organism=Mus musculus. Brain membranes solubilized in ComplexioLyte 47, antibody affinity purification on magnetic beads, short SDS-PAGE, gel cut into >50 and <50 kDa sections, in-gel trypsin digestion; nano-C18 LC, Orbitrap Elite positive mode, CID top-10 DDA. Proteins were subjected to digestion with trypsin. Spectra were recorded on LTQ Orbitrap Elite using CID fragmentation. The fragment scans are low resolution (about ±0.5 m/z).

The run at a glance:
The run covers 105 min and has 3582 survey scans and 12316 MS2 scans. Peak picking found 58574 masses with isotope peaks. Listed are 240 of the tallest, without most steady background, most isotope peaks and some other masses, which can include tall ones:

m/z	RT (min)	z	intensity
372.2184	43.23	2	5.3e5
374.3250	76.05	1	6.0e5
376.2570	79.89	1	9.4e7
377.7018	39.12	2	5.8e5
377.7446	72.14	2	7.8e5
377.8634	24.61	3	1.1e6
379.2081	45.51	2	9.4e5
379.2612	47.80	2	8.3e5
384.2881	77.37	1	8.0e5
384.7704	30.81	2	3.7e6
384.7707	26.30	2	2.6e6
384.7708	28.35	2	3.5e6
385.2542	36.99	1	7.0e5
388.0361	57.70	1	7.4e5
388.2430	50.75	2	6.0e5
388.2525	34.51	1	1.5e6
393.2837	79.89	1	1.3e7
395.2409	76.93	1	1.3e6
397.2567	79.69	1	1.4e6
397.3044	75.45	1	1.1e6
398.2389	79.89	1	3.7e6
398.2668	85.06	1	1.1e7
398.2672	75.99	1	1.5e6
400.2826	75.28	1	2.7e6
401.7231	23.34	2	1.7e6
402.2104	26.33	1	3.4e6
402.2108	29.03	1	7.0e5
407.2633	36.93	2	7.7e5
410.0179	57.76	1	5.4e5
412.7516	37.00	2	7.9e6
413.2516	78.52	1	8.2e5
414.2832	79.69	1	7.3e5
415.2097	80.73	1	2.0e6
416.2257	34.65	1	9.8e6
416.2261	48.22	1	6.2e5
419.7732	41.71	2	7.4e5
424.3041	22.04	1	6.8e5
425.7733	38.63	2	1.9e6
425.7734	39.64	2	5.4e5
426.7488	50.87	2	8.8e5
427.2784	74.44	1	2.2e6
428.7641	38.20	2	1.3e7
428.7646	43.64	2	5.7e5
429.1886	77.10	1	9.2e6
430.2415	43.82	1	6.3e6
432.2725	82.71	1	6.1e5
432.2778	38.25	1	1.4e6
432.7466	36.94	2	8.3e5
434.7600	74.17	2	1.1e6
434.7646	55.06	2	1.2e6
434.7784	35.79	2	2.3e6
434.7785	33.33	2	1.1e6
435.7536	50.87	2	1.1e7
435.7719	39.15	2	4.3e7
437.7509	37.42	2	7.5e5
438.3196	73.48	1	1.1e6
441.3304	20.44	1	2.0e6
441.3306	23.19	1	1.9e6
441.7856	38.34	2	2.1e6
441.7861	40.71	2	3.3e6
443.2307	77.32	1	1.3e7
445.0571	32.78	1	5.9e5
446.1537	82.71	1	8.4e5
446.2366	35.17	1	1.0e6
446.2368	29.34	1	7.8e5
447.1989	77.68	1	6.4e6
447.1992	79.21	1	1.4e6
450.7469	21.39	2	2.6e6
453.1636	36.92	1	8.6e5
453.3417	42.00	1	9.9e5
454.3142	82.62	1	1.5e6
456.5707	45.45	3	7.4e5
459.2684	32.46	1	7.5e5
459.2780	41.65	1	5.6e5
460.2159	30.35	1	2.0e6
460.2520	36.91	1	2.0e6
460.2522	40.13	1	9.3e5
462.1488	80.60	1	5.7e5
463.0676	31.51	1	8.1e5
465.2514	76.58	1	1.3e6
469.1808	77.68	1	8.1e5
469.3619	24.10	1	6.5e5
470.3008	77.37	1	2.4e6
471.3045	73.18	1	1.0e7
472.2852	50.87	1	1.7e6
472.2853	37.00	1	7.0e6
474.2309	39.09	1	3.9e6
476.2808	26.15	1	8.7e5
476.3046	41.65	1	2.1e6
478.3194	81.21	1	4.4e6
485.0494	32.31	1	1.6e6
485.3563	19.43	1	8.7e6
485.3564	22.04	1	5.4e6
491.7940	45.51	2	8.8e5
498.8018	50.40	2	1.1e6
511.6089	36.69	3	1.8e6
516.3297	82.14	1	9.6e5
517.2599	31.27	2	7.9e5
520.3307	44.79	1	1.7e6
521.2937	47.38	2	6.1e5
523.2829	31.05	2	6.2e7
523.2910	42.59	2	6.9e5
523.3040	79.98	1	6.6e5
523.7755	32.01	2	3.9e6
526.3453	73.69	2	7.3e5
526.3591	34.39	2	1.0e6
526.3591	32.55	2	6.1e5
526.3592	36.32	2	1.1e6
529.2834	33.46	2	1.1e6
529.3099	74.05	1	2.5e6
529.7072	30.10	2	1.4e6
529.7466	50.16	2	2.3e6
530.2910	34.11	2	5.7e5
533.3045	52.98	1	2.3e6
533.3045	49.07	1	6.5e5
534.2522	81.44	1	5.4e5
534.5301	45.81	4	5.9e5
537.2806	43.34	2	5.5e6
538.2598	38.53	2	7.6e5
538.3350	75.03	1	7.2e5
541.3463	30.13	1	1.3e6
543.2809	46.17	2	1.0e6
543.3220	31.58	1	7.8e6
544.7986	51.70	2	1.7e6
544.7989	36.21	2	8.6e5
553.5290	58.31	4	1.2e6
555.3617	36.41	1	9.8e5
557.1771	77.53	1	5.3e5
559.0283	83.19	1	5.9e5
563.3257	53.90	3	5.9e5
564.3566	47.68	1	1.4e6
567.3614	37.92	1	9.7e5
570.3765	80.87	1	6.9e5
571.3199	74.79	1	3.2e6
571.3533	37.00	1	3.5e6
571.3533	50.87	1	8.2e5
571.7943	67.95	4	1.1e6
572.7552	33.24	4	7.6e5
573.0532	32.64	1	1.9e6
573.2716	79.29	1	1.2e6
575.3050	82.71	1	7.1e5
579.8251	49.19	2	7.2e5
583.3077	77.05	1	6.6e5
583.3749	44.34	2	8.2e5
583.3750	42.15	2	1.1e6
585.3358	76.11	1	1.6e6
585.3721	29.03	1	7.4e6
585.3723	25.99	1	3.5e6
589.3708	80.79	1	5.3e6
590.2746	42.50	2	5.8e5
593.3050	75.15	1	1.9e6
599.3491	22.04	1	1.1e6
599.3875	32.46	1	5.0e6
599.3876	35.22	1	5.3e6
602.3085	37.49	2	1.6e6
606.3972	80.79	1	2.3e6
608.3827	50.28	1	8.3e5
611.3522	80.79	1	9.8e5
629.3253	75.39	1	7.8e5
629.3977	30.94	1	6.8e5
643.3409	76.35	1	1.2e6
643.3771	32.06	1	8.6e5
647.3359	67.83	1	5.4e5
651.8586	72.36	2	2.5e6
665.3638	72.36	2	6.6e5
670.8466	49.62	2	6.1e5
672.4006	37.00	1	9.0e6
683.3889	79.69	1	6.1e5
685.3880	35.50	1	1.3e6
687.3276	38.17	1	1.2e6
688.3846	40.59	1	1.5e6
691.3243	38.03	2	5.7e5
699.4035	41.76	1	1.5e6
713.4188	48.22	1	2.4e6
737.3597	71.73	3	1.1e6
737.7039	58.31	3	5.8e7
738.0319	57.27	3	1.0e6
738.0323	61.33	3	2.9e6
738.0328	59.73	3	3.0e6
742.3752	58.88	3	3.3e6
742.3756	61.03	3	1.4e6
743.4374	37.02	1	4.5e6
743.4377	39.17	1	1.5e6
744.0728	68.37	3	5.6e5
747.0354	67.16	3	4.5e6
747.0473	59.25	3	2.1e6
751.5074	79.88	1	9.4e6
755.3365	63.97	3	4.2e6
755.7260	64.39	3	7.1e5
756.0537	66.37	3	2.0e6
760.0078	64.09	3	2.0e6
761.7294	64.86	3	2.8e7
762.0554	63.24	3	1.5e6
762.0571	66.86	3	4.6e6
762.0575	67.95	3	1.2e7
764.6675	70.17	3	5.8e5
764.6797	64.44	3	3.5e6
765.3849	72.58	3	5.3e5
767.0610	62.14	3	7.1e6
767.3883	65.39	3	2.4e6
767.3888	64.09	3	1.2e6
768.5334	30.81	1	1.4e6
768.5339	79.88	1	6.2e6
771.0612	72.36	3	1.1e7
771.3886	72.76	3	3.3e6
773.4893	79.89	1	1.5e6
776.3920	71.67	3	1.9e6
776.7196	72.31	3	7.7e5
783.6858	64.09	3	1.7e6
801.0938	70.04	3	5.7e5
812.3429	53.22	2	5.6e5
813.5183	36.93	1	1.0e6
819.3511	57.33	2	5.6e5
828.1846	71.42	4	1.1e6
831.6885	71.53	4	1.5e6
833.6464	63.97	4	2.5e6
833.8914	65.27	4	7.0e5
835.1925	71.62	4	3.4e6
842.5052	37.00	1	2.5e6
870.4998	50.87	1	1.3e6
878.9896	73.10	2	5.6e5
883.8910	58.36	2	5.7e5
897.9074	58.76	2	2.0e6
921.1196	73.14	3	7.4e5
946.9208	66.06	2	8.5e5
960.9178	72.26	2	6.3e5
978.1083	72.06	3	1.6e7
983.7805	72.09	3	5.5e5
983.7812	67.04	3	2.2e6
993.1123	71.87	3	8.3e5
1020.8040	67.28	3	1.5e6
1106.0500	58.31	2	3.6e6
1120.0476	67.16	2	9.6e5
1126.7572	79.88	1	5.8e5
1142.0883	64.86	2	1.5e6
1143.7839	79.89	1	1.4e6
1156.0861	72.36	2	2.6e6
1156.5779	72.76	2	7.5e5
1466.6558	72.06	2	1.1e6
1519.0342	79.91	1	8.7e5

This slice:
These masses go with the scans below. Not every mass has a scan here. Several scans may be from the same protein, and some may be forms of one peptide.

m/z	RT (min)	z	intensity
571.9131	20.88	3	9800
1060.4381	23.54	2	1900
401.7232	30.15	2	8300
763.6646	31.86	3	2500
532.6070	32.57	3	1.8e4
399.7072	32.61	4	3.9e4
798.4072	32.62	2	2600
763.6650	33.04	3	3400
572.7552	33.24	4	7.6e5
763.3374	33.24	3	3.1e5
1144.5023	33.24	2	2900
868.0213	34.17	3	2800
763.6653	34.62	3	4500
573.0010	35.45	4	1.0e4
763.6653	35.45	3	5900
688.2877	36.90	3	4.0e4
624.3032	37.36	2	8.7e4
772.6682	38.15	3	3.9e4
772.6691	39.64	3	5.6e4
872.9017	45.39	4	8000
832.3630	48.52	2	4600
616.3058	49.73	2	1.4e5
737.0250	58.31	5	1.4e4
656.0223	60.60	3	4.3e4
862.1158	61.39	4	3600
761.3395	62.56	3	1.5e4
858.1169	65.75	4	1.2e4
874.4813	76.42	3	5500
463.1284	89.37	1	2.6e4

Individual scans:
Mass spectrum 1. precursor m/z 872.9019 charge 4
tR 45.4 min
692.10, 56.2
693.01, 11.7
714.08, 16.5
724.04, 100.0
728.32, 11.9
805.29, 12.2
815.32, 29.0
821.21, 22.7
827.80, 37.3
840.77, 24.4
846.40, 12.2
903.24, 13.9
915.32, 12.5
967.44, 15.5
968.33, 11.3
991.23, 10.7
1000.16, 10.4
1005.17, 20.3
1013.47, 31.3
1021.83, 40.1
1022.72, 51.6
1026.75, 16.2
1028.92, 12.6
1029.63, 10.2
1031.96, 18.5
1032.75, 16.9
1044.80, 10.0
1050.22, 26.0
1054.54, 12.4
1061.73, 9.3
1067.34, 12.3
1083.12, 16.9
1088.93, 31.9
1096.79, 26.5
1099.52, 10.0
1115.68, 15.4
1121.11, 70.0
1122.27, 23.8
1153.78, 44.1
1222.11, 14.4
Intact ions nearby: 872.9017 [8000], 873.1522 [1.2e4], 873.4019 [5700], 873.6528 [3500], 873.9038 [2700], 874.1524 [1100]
Ion assignments: b12++ 714.08; y15++ 724.04; y8 728.32; b7 805.29; y23+++ 815.32; y17++ 846.40; y18++ 903.24; y19++ 967.44; b17++ 1021.83; y28+++ 1026.75; y20++ 1031.96; y30+++ 1088.93; y21++ 1096.79; y31+++ 1121.11; y22++ 1153.78; y23++ 1222.11
Suggested sequence: KPDAYTEQLHNEEENEDARTM(ox)ATAAASIGGPR
Assignment confidence: firm
Protein: Proton-transporting V-type ATPase complex assembly regulator TMEM9 (Tmem9, Q9CR23)

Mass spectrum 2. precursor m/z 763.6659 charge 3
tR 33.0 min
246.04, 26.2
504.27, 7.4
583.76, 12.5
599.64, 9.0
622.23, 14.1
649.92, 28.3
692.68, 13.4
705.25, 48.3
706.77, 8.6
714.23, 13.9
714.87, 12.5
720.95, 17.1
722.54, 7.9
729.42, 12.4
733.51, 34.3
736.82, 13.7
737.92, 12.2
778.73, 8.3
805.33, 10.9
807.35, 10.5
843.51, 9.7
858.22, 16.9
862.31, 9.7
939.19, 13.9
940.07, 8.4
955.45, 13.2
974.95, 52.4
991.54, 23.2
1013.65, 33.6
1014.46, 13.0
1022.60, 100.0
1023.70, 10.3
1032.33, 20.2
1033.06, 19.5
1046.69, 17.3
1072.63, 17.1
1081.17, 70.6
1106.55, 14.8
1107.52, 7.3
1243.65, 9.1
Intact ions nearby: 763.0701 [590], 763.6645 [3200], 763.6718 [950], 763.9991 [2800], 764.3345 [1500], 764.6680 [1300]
Ion assignments: y2 or y4++ 246.04; b10-H2O++ or b10-NH3++ 583.76; y10++ 622.23; b11++ 649.92; y6 733.51; b7 805.33; y13++ 807.35; b14++ 843.51; y14++ 858.22; y7 862.31; y16++ 974.95; y8 991.54; b17-H2O++ 1013.65; b17++ 1022.60; b9 1046.69; y18++ 1081.17; y9 1106.55; y9 M+1 1107.52; y10 1243.65
Suggested sequence: KPDAYTEQLHN(deam)EEENEDAR
Assignment confidence: firm
Protein: Proton-transporting V-type ATPase complex assembly regulator TMEM9 (Tmem9, Q9CR23)

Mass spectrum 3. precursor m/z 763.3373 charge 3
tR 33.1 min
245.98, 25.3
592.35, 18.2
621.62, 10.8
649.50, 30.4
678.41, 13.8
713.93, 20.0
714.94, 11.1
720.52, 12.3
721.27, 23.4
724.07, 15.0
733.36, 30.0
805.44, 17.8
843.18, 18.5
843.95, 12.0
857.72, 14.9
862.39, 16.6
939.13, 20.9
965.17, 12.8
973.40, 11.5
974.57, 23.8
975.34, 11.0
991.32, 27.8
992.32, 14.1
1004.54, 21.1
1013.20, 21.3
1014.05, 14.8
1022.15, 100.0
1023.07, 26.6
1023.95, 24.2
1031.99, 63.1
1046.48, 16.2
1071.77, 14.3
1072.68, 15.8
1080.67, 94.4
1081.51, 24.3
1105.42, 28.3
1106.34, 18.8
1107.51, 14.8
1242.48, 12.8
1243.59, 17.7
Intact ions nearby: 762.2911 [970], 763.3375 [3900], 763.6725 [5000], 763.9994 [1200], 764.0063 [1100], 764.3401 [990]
Relative to scan 2, the neutral mass is about 0.99 Da lighter. Recurring here: scan 2's b11++, b14++, b17++, y6, y7, y8, y16++ and y18++.
Ion assignments: y2 or y4++ 245.98; b10++ 592.35; y10++ 621.62; b11++ 649.50; y11++ 678.41; b12++ 713.93; y6 733.36; b7 805.44; b14++ 843.18; y14++ 857.72; y7 862.39; y15++ 939.13; y8-H2O 973.40; y16++ 974.57; y8 991.32; y8 M+1 992.32; b17-H2O++ 1013.20; b17++ 1022.15; y17++ 1031.99; b9 1046.48; y18++ 1080.67; y9 1105.42; y9 M+1 1106.34; y10 1242.48
Suggested sequence: KPDAYTEQLHNEEENEDAR
Assignment confidence: firm
Protein: Proton-transporting V-type ATPase complex assembly regulator TMEM9 (Tmem9, Q9CR23)

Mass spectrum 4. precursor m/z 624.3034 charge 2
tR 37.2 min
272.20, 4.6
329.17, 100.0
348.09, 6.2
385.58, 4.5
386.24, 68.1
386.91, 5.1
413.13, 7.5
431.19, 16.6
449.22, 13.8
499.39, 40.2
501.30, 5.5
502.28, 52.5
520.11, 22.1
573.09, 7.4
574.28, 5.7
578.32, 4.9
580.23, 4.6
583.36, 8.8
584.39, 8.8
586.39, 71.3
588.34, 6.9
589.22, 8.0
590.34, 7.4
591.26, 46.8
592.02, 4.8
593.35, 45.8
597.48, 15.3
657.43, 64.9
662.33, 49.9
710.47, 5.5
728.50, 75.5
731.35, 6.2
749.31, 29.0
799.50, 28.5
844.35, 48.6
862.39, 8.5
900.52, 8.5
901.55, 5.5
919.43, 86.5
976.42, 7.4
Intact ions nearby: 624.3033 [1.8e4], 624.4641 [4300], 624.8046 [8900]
Ion assignments: y2 272.20; y3 329.17; b3 348.09; y4 386.24; b4-H2O 431.19; b4 449.22; y5 499.39; b5-H2O 502.28; b5 520.11; y6 586.39; b6 591.26; y7 657.43; b7 662.33; y8-H2O 710.47; y8 728.50; b8-H2O 731.35; b8 749.31; y9 799.50; b9 862.39; y10 900.52; b10 919.43; b11 976.42
Suggested sequence: (fo)-TM(ox)ATAAASIGGPR
Assignment confidence: good
Protein: Proton-transporting V-type ATPase complex assembly regulator TMEM9 (Tmem9, Q9CR23)

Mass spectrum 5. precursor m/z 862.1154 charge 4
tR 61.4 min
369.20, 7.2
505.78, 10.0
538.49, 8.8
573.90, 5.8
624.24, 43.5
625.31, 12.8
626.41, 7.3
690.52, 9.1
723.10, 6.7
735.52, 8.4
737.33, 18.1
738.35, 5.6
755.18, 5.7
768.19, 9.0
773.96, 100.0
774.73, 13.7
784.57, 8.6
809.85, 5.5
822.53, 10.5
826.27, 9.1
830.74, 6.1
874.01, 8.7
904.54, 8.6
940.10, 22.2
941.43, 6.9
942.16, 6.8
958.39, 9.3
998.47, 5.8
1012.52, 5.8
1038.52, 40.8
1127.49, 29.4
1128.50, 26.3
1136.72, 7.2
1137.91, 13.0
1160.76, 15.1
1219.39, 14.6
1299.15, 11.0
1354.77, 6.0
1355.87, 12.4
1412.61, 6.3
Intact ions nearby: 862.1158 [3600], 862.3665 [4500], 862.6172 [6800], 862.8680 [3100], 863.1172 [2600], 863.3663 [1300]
Ion assignments: y5++ 369.20; y7++ 505.78; y4 624.24; y4 M+1 625.31; y5 737.33; y5 M+1 738.35; y19+++ 773.96; b13++ 784.57; y15++ 940.10; b8 998.47; b9 1127.49; b9 M+1 1128.50
Suggested sequence: DC(cam)NC(cam)LHVVEPM(ox)PVPGHDVEAYC(cam)LLC(cam)EC(cam)R
Assignment confidence: good
Protein: Proton-transporting V-type ATPase complex assembly regulator TMEM9 (Tmem9, Q9CR23)

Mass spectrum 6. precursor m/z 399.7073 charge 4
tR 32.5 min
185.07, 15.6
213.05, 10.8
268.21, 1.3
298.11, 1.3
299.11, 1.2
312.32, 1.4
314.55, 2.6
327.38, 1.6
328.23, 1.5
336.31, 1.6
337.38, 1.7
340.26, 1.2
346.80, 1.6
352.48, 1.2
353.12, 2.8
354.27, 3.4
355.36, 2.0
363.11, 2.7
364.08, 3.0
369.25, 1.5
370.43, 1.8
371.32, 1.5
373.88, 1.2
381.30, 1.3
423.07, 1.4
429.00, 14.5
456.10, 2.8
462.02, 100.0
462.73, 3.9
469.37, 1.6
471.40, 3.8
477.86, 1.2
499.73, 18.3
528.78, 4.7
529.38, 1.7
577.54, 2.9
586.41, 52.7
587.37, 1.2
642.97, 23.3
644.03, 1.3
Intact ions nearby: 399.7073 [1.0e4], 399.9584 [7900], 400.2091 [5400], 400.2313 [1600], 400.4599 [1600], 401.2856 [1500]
Ion assignments: a2 185.07; b2 213.05; y7+++ 314.55; y8+++ 353.12; y10+++ 429.00; y11+++ 462.02; y7++ 471.40; y12+++ 499.73; y8++ 528.78; y9++ 586.41; y10++ 642.97
Suggested sequence: VLVLDDTNHERER
Assignment confidence: good
Protein: 2',3'-cyclic-nucleotide 3'-phosphodiesterase (Cnp, P16330)

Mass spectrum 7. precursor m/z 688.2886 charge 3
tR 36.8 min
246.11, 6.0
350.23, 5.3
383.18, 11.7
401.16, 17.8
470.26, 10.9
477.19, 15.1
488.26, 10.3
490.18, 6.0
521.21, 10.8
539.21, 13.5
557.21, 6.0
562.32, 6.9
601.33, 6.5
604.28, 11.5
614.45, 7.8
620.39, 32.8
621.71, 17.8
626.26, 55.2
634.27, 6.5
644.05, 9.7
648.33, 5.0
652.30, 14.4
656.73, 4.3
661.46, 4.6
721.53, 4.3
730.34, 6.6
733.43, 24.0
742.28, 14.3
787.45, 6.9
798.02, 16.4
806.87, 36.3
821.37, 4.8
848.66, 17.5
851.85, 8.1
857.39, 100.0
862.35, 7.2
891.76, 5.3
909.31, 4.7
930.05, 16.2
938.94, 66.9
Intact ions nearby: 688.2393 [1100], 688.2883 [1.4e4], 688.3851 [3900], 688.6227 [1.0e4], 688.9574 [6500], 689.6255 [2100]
Compared with scan 3, the neutral mass is about 225.15 Da lighter. The peaks in common include that scan's y6, y7, y10++, y14++ and y15++. Shifted by that mass, divided by the ion's charge: scan 3's b9 to 821.37 (b7 here), b12++ to 601.33 (b10++ here), b14++ to 730.34 (b12++ here), b17++ to 909.31 (b15++ here).
Ion assignments: y2 246.11; b3 350.23; y4 490.18; b5-H2O 562.32; b10++ 601.33; y5 604.28; y10++ 621.71; y15+++ 626.26; b12-H2O++ 721.53; b12++ 730.34; y6 733.43; y12++ 742.28; b13++ 787.45; y13-H2O++ 798.02; y13++ 806.87; b7 821.37; b14++ 851.85; y14++ 857.39; y7 862.35; b15++ 909.31; y15-H2O++ 930.05; y15++ 938.94
Suggested sequence: DAYTEQLHNEEENEDAR
Assignment confidence: firm
Protein: Proton-transporting V-type ATPase complex assembly regulator TMEM9 (Tmem9, Q9CR23)

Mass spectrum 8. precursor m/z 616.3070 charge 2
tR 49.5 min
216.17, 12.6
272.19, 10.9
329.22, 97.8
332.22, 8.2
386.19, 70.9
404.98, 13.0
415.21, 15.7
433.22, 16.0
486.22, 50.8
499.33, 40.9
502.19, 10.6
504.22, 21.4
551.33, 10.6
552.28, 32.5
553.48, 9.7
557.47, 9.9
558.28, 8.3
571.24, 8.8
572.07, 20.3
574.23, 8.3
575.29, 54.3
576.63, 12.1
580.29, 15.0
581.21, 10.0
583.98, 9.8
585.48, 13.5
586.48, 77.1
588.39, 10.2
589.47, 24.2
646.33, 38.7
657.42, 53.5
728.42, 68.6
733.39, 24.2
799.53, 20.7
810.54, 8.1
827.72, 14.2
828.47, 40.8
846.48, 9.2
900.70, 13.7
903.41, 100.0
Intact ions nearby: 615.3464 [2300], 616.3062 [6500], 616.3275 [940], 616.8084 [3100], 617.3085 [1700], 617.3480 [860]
Compared with scan 4, this peptide measures about 15.99 Da lighter. Shared peaks include that scan's y2, y3, y4, y5, y6, y7, y8 and y9. Moved by the same mass: that scan's b3 to 332.22, b4 to 433.22, b5 to 504.22, b6 to 575.29, b7 to 646.33.
Ion assignments: y2 272.19; y3 329.22; b3 332.22; y4 386.19; b4-H2O 415.21; b4 433.22; b5-H2O or y11++ 486.22; y5 499.33; b5 504.22; y12++ 552.28; b6 575.29; y6 586.48; b7 646.33; y7 657.42; y8 728.42; b8 733.39; y9 799.53; b9-H2O 828.47; b9 846.48; b10 903.41
Suggested sequence: (fo)-TMATAAASIGGPR
Assignment confidence: good
Protein: Proton-transporting V-type ATPase complex assembly regulator TMEM9 (Tmem9, Q9CR23)

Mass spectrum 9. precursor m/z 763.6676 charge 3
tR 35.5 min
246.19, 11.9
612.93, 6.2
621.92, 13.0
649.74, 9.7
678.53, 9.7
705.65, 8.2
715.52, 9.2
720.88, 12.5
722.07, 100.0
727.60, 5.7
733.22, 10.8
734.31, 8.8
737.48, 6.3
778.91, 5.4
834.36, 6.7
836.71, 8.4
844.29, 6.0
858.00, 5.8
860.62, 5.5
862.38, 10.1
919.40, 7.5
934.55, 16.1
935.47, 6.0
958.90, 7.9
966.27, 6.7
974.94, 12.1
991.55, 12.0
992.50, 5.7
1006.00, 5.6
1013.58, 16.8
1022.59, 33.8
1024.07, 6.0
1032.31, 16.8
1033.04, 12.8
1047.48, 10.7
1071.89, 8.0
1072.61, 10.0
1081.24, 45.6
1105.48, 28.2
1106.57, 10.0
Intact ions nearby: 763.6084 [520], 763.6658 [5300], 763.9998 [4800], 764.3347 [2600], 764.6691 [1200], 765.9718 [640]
Same precursor as scan 2, but 2 min later. A modification may sit on another residue here, which would move the fragments between the two sites. The peaks in common include that scan's b17++, y6, y7, y8, y10++, y14++, y16++ and y18++.
Ion assignments: y2 246.19; y10-H2O++ 612.93; y10++ 621.92; b11++ 649.74; y11++ 678.53; y6 733.22; b13++ 778.91; b14-H2O++ 834.36; y7-H2O 844.29; y14++ 858.00; y7 862.38; b8 934.55; b8 M+1 935.47; y16++ 974.94; y8 991.55; y8 M+1 992.50; b17-H2O++ 1013.58; b17++ 1022.59; y17++ 1032.31; b9 1047.48; y18-H2O++ 1071.89; y18++ 1081.24; y9 1105.48; y9 M+1 1106.57
Suggested sequence: KPDAYTEQ(deam)LHNEEENEDAR
Assignment confidence: good
Protein: Proton-transporting V-type ATPase complex assembly regulator TMEM9 (Tmem9, Q9CR23)

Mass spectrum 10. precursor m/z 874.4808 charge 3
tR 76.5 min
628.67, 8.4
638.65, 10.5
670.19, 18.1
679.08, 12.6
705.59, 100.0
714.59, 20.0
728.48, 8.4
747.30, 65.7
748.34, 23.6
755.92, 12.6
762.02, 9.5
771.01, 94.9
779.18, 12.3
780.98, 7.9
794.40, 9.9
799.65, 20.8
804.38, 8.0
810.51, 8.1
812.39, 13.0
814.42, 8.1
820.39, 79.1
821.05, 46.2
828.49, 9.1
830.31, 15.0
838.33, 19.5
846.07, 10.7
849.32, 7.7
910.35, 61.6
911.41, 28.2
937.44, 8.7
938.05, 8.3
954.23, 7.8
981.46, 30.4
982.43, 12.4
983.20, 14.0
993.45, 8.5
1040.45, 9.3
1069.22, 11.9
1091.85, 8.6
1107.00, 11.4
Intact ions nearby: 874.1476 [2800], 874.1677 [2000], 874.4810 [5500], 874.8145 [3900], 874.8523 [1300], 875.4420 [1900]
Ion assignments: b13++ 679.08; b14-H2O++ 705.59; b14++ 714.59; y6 747.30; y6 M+1 748.34; b15++ 771.01; b7 814.42; b16++ 820.39; y7 910.35; y7 M+1 911.41; b18++ 937.44; y8 981.46; y8 M+1 982.43; b21++ 1091.85
Suggested sequence: YPVLEVIAVTAVTAIVAYPNPYTR at M+1
Assignment confidence: tentative
Protein: H(+)/Cl(-) exchange transporter 4 (Clcn4, Q61418), if the peptide is right

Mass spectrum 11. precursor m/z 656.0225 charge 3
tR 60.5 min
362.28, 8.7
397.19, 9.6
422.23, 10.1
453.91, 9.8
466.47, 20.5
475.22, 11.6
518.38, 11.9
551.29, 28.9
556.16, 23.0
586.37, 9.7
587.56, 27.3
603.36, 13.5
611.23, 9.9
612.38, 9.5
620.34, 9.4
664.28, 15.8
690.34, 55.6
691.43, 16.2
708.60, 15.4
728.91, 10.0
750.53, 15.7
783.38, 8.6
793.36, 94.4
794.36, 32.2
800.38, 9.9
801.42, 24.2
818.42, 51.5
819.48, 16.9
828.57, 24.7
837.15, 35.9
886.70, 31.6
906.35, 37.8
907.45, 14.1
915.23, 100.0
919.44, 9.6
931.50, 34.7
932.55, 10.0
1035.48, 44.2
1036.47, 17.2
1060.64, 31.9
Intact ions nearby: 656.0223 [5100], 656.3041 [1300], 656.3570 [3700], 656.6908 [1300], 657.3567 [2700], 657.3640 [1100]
Ion assignments: y3 362.28; b7++ 397.19; b4 422.23; b8++ 453.91; y8++ 466.47; y4 475.22; b9++ 518.38; b5 551.29; y10++ 587.56; y5 603.36; b6 664.28; y6 690.34; y6 M+1 691.43; y12++ 708.60; b7 793.36; b7 M+1 794.36; y7-H2O 800.38; y7-NH3 801.42; y7 818.42; y7 M+1 819.48; y14++ 837.15; y15++ 886.70; b8 906.35; b8 M+1 907.45; y16++ 915.23; y8 931.50; y8 M+1 932.55; b9 1035.48; b9 M+1 1036.47; y9 1060.64
Suggested sequence: HGVQELEIELQSQLSKK
Assignment confidence: firm
Protein: Keratin, type I cytoskeletal 9 (KRT9, P35527, Homo sapiens) (or a close relative), a common contaminant

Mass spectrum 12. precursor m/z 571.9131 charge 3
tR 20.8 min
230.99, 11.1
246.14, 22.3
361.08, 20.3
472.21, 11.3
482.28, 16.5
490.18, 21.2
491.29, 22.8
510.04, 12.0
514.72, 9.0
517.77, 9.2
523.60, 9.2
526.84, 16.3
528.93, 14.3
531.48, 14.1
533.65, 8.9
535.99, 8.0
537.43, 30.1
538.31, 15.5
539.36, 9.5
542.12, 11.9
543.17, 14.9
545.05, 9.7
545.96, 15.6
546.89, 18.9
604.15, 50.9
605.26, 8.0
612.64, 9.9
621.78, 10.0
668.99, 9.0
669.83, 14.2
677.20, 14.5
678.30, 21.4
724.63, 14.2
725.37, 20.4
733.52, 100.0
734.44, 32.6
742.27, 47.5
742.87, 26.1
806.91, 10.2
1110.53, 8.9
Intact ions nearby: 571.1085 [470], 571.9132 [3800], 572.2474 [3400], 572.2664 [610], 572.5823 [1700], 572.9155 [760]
Compared with scan 7, this peptide measures about 349.13 Da lighter. The peaks in common include scan 7's y2, y4, y5, y6, y10++, y12++ and y13++. Moved by the same mass, divided by the ion's charge: scan 7's b7 to 472.21 (b4 here), b14++ to 677.20 (b11++ here).
Ion assignments: b2 230.99; y2 246.14; y3 361.08; b4 472.21; b8-H2O++ 482.28; y4 490.18; b8++ 491.29; b9-H2O++ 546.89; y5 604.15; y5 M+1 605.26; b10++ or y10-H2O++ 612.64; y10++ 621.78; b11++ 677.20; y11++ 678.30; y6 733.52; y6 M+1 734.44; y12++ 742.27; y13++ 806.91; b9 1110.53
Suggested sequence: TEQLHNEEENEDAR
Assignment confidence: firm
Protein: Proton-transporting V-type ATPase complex assembly regulator TMEM9 (Tmem9, Q9CR23)

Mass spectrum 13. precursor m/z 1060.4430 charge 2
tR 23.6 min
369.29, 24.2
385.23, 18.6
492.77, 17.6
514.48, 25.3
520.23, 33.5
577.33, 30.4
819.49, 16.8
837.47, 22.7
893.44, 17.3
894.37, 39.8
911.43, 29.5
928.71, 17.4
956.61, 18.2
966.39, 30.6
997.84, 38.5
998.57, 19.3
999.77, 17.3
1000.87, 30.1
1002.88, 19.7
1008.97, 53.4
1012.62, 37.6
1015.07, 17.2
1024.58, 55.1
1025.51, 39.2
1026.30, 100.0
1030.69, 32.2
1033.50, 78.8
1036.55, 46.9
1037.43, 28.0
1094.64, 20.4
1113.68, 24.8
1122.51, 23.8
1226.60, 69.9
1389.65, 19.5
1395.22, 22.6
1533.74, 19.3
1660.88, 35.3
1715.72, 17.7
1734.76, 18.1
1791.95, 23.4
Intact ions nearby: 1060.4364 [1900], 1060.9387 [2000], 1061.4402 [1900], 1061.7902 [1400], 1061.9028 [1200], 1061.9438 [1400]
Ion assignments: b4-NH3 369.29; y6 520.23; y7 577.33; y10-NH3 837.47; y11-H2O 893.44; b10 894.37; y11 911.43; y12 998.57; b14 1122.51; y16 1226.60; y17 1389.65; y19 1533.74; y22 1734.76; y23 1791.95
Suggested sequence: (fo)-GSRGGSGGSYGGGGSGGGYGGGSGSR
Assignment confidence: speculative
Protein: Keratin, type I cytoskeletal 9 (KRT9, P35527, Homo sapiens) (or a close relative), a common contaminant, if the peptide is right

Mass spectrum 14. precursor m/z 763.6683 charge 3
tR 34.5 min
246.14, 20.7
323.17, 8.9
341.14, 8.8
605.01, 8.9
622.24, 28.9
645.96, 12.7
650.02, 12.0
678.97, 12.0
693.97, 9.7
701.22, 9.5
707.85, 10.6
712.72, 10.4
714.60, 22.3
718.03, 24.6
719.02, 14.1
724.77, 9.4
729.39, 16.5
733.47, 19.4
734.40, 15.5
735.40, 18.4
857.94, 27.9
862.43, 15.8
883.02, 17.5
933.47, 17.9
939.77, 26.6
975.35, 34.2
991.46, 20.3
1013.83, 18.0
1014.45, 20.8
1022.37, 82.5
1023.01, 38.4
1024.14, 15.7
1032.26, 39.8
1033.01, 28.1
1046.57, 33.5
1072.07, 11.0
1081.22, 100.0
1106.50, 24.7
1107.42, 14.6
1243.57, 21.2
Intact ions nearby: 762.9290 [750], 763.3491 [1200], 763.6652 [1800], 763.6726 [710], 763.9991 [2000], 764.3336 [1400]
The same precursor as scan 9. A modification may sit on another residue here, which would move the fragments between the two sites. The peaks in common include scan 9's y7, y8, y10++, y11++, y14++, y16++, y17++ and y18++.
Ion assignments: y2 246.14; b3-H2O 323.17; b3 341.14; y10++ 622.24; b11++ 650.02; y11++ 678.97; b12++ 714.60; y6 733.47; y14++ 857.94; y7 862.43; b8 933.47; y15++ 939.77; y16++ 975.35; y8 991.46; b17++ 1022.37; y17++ 1032.26; b9 1046.57; y18-H2O++ 1072.07; y18++ 1081.22; y9 1106.50; y9 M+1 1107.42; y10 1243.57
Suggested sequence: KPDAYTEQLHN(deam)EEENEDAR
Assignment confidence: firm
Protein: Proton-transporting V-type ATPase complex assembly regulator TMEM9 (Tmem9, Q9CR23)

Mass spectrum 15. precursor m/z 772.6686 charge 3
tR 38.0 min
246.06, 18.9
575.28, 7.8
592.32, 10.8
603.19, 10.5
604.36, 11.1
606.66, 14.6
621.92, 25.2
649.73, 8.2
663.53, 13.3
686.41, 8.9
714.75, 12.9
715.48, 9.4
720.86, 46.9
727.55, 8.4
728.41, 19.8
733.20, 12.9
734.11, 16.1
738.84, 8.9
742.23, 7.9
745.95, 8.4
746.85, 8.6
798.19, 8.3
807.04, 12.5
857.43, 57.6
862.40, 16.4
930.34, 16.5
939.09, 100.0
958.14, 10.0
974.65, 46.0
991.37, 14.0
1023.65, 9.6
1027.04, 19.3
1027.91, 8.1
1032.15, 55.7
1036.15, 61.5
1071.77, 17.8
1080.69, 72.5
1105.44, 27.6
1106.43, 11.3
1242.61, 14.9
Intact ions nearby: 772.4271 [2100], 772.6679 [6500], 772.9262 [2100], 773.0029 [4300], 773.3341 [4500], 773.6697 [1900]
Compared with scan 3, this peptide measures about 27.99 Da heavier. The peaks in common include that scan's y9, y10, y10++, y14++, y15++, y16++, y17++ and y18++. Shifted by that mass, divided by the ion's charge: scan 3's b10++ to 606.66, b11++ to 663.53, b17++ to 1036.15.
Ion assignments: y2 246.06; a5 575.28; b5 603.19; y5 604.36; b10++ 606.66; y10++ 621.92; b11++ 663.53; b6-H2O 686.41; b18+++ or y18-H2O+++ 714.75; y18+++ 720.86; y6 733.20; y12++ 742.23; y13++ 807.04; y14++ 857.43; y7 862.40; y15++ 939.09; y16++ 974.65; y8 991.37; b17-H2O++ 1027.04; y17++ 1032.15; b17++ 1036.15; b18++ or y18-H2O++ 1071.77; y18++ 1080.69; y9 1105.44; y9 M+1 1106.43; y10 1242.61
Suggested sequence: (fo)-KPDAYTEQLHNEEENEDAR
Assignment confidence: good
Runners-up: K(fo)PDAYTEQLHNEEENEDAR [speculative]
Protein: Proton-transporting V-type ATPase complex assembly regulator TMEM9 (Tmem9, Q9CR23)

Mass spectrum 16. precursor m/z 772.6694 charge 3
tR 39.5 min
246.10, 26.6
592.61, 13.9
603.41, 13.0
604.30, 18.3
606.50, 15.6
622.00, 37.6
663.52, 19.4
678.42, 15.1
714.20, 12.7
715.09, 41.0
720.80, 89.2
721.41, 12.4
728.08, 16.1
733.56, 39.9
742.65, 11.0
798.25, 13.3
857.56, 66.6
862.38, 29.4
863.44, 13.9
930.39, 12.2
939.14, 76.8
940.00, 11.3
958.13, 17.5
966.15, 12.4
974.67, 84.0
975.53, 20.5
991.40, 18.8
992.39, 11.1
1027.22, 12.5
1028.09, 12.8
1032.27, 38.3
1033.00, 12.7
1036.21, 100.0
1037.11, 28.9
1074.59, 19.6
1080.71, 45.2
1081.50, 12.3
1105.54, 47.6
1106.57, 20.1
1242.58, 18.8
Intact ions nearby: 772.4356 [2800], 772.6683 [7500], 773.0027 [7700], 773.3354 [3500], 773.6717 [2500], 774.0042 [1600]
The same precursor as scan 15. Shared peaks include scan 15's y10++, y12++, y14++, y15++, y16++, y17++, y18++ and y18+++.
Ion assignments: y2 or y4++ 246.10; b5 603.41; y5 604.30; b10++ 606.50; y10++ 622.00; b11++ 663.52; y11++ 678.42; y18+++ 720.80; b12++ 728.08; y6 or y12-H2O++ 733.56; y12++ 742.65; y14++ 857.56; y7 862.38; y7 M+1 863.44; y15++ 939.14; y16++ 974.67; y8 991.40; y8 M+1 992.39; b17-H2O++ 1027.22; y17++ 1032.27; b17++ 1036.21; b9 1074.59; y18++ 1080.71; y9 1105.54; y9 M+1 1106.57; y10 1242.58
Suggested sequence: (fo)-KPDAYTEQLHNEEENEDAR
Assignment confidence: fair
Runners-up: K(fo)PDAYTEQLHNEEENEDAR [speculative]
Protein: Proton-transporting V-type ATPase complex assembly regulator TMEM9 (Tmem9, Q9CR23)

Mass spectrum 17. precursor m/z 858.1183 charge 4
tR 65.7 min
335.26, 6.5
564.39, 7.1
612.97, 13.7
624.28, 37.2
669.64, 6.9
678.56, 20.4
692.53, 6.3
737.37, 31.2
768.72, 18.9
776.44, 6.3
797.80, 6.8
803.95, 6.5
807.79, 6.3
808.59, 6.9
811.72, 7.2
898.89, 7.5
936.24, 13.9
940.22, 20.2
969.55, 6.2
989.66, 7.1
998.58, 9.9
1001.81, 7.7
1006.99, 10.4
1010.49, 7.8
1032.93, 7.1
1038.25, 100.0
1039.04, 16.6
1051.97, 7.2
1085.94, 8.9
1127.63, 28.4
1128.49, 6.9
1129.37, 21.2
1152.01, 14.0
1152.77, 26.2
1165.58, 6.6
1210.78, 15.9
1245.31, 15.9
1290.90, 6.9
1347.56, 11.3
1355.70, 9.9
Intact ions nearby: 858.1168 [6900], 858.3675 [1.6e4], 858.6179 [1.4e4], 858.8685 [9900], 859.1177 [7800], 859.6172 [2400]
Against scan 5, the neutral mass is about 15.99 Da lighter. Shared peaks include scan 5's b8, b9, y4, y5 and y15++. Shifted by that mass, divided by the ion's charge: scan 5's b13++ to 776.44, y19+++ to 768.72.
Ion assignments: y2 335.26; b9++ 564.39; b10++ 612.97; y4 624.28; b11++ 678.56; y17+++ 692.53; y5 737.37; y19+++ 768.72; b13++ 776.44; y20+++ 811.72; b24+++ 936.24; y15++ 940.22; b8 998.58; y7 1010.49; y17++ 1038.25; b27+++ 1085.94; b9 1127.63; b9 M+1 1128.49; b20++ 1129.37; y19++ 1152.01; b21++ 1210.78; b22++ 1290.90; b23++ 1347.56; b11 1355.70
Suggested sequence: DC(cam)NC(cam)LHVVEPMPVPGHDVEAYC(cam)LLC(cam)EC(cam)R
Assignment confidence: firm
Protein: Proton-transporting V-type ATPase complex assembly regulator TMEM9 (Tmem9, Q9CR23)

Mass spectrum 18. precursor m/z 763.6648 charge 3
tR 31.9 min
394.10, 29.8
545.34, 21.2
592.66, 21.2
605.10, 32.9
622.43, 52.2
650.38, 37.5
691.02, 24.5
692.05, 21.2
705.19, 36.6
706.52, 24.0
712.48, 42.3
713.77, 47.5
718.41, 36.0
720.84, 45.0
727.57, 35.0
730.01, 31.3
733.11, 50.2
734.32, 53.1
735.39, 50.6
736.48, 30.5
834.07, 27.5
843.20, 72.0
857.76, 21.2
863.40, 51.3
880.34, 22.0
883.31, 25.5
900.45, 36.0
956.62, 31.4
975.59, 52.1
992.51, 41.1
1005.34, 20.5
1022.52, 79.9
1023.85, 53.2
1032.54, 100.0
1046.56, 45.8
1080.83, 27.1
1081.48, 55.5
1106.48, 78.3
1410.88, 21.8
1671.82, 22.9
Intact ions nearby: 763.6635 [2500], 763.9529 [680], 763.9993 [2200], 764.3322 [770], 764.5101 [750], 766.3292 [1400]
The same precursor as scan 2. A modification may sit on another residue here, which would move the fragments between the two sites. Recurring here: scan 2's b9, b14++, b17++, y9, y10++, y14++ and y18++.
Ion assignments: b10++ 592.66; y5 605.10; y10++ 622.43; y16+++ 650.38; b12++ 713.77; y6 734.32; b14-H2O++ 834.07; b14++ 843.20; y14++ 857.76; y7 863.40; b15++ 900.45; y8 992.51; b17++ 1022.52; y17++ 1032.54; b9 1046.56; y18++ 1080.83; y9 1106.48
Suggested sequence: KPDAYTEQLHNEEEN(deam)EDAR
Assignment confidence: firm
Protein: Proton-transporting V-type ATPase complex assembly regulator TMEM9 (Tmem9, Q9CR23)

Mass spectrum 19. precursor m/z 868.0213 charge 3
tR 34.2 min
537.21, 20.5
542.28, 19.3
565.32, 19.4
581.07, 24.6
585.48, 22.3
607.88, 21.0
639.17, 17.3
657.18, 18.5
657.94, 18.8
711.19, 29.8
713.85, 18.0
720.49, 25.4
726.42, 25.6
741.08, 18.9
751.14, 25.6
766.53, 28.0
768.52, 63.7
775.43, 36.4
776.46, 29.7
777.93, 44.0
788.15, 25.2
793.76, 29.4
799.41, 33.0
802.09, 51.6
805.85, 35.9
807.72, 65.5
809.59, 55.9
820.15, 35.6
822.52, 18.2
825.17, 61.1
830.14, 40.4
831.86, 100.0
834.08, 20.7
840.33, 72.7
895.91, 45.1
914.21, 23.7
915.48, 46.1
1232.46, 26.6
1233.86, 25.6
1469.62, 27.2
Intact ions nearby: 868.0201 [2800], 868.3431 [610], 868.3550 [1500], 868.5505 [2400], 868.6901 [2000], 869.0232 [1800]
Ion assignments: -
Suggested sequence: no confident match

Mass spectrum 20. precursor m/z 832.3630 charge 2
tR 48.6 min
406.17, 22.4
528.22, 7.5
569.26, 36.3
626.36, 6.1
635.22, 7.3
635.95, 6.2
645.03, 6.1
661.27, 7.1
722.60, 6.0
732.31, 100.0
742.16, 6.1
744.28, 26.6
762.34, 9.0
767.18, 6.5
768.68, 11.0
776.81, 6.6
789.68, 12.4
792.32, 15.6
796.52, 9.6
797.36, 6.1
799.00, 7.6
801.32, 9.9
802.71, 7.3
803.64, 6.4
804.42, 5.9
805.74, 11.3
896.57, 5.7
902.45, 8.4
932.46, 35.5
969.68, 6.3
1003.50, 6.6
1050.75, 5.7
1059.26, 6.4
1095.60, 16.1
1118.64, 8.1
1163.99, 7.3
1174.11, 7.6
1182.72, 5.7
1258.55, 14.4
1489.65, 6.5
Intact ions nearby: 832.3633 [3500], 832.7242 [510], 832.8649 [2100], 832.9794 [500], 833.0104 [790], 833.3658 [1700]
Ion assignments: y3 406.17; b5-H2O 528.22; y4 569.26; b6 661.27; y5 732.31; b7-H2O 744.28; b7 762.34; y7 902.45; b9 932.46; y8 1003.50; b10 1095.60; y9 1118.64; b11 1258.55; b13 1489.65
Suggested sequence: (fo)-SLTSEDTAVYYC(cam)AR
Assignment confidence: good
Protein: Immunoglobulin heavy variable V1-18 (Ighv1-18, A0A0A6YXN4)

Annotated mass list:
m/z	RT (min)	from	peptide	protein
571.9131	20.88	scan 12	TEQLHNEEENEDAR	Tmem9
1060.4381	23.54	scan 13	(fo)-GSRGGSGGSYGGGGSGGGYGGGSGSR (only a guess)	KRT9 of Homo sapiens (or a close relative), a contaminant, if the peptide is right
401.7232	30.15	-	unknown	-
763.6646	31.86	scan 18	KPDAYTEQLHNEEEN(deam)EDAR	Tmem9
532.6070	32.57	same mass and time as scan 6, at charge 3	VLVLDDTNHERER	Cnp
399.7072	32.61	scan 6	VLVLDDTNHERER	Cnp
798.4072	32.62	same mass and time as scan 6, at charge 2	VLVLDDTNHERER	Cnp
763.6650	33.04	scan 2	KPDAYTEQLHN(deam)EEENEDAR	Tmem9
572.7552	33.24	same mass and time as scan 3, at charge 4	KPDAYTEQLHNEEENEDAR	Tmem9
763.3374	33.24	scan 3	KPDAYTEQLHNEEENEDAR	Tmem9
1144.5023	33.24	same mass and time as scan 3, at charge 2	KPDAYTEQLHNEEENEDAR	Tmem9
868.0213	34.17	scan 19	unknown	-
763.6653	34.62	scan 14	KPDAYTEQLHN(deam)EEENEDAR	Tmem9
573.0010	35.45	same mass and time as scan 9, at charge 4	KPDAYTEQ(deam)LHNEEENEDAR	Tmem9
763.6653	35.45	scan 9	KPDAYTEQ(deam)LHNEEENEDAR	Tmem9
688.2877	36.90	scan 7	DAYTEQLHNEEENEDAR	Tmem9
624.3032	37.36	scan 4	(fo)-TM(ox)ATAAASIGGPR	Tmem9
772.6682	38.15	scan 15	(fo)-KPDAYTEQLHNEEENEDAR (site uncertain)	Tmem9
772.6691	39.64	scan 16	(fo)-KPDAYTEQLHNEEENEDAR (site uncertain)	Tmem9
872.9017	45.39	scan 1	KPDAYTEQLHNEEENEDARTM(ox)ATAAASIGGPR	Tmem9
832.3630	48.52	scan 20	(fo)-SLTSEDTAVYYC(cam)AR	Ighv1-18
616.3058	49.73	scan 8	(fo)-TMATAAASIGGPR	Tmem9
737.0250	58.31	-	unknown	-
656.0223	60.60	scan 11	HGVQELEIELQSQLSKK	KRT9 of Homo sapiens (or a close relative), a contaminant
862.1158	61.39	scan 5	DC(cam)NC(cam)LHVVEPM(ox)PVPGHDVEAYC(cam)LLC(cam)EC(cam)R	Tmem9
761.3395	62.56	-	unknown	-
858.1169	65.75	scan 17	DC(cam)NC(cam)LHVVEPMPVPGHDVEAYC(cam)LLC(cam)EC(cam)R	Tmem9
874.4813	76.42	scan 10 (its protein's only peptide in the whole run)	YPVLEVIAVTAVTAIVAYPNPYTR at M+1 (uncertain)	Clcn4, if the peptide is right (rests on one peptide)
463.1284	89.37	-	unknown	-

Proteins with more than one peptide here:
- Scans 1, 2, 3, 4, 5, 7, 8, 9, 12, 14, 15, 16, 17 and 18: 6 peptides of Proton-transporting V-type ATPase complex assembly regulator TMEM9 (Tmem9, Q9CR23). These scans cover residues 52-79 and 118-149 of its 183 residues.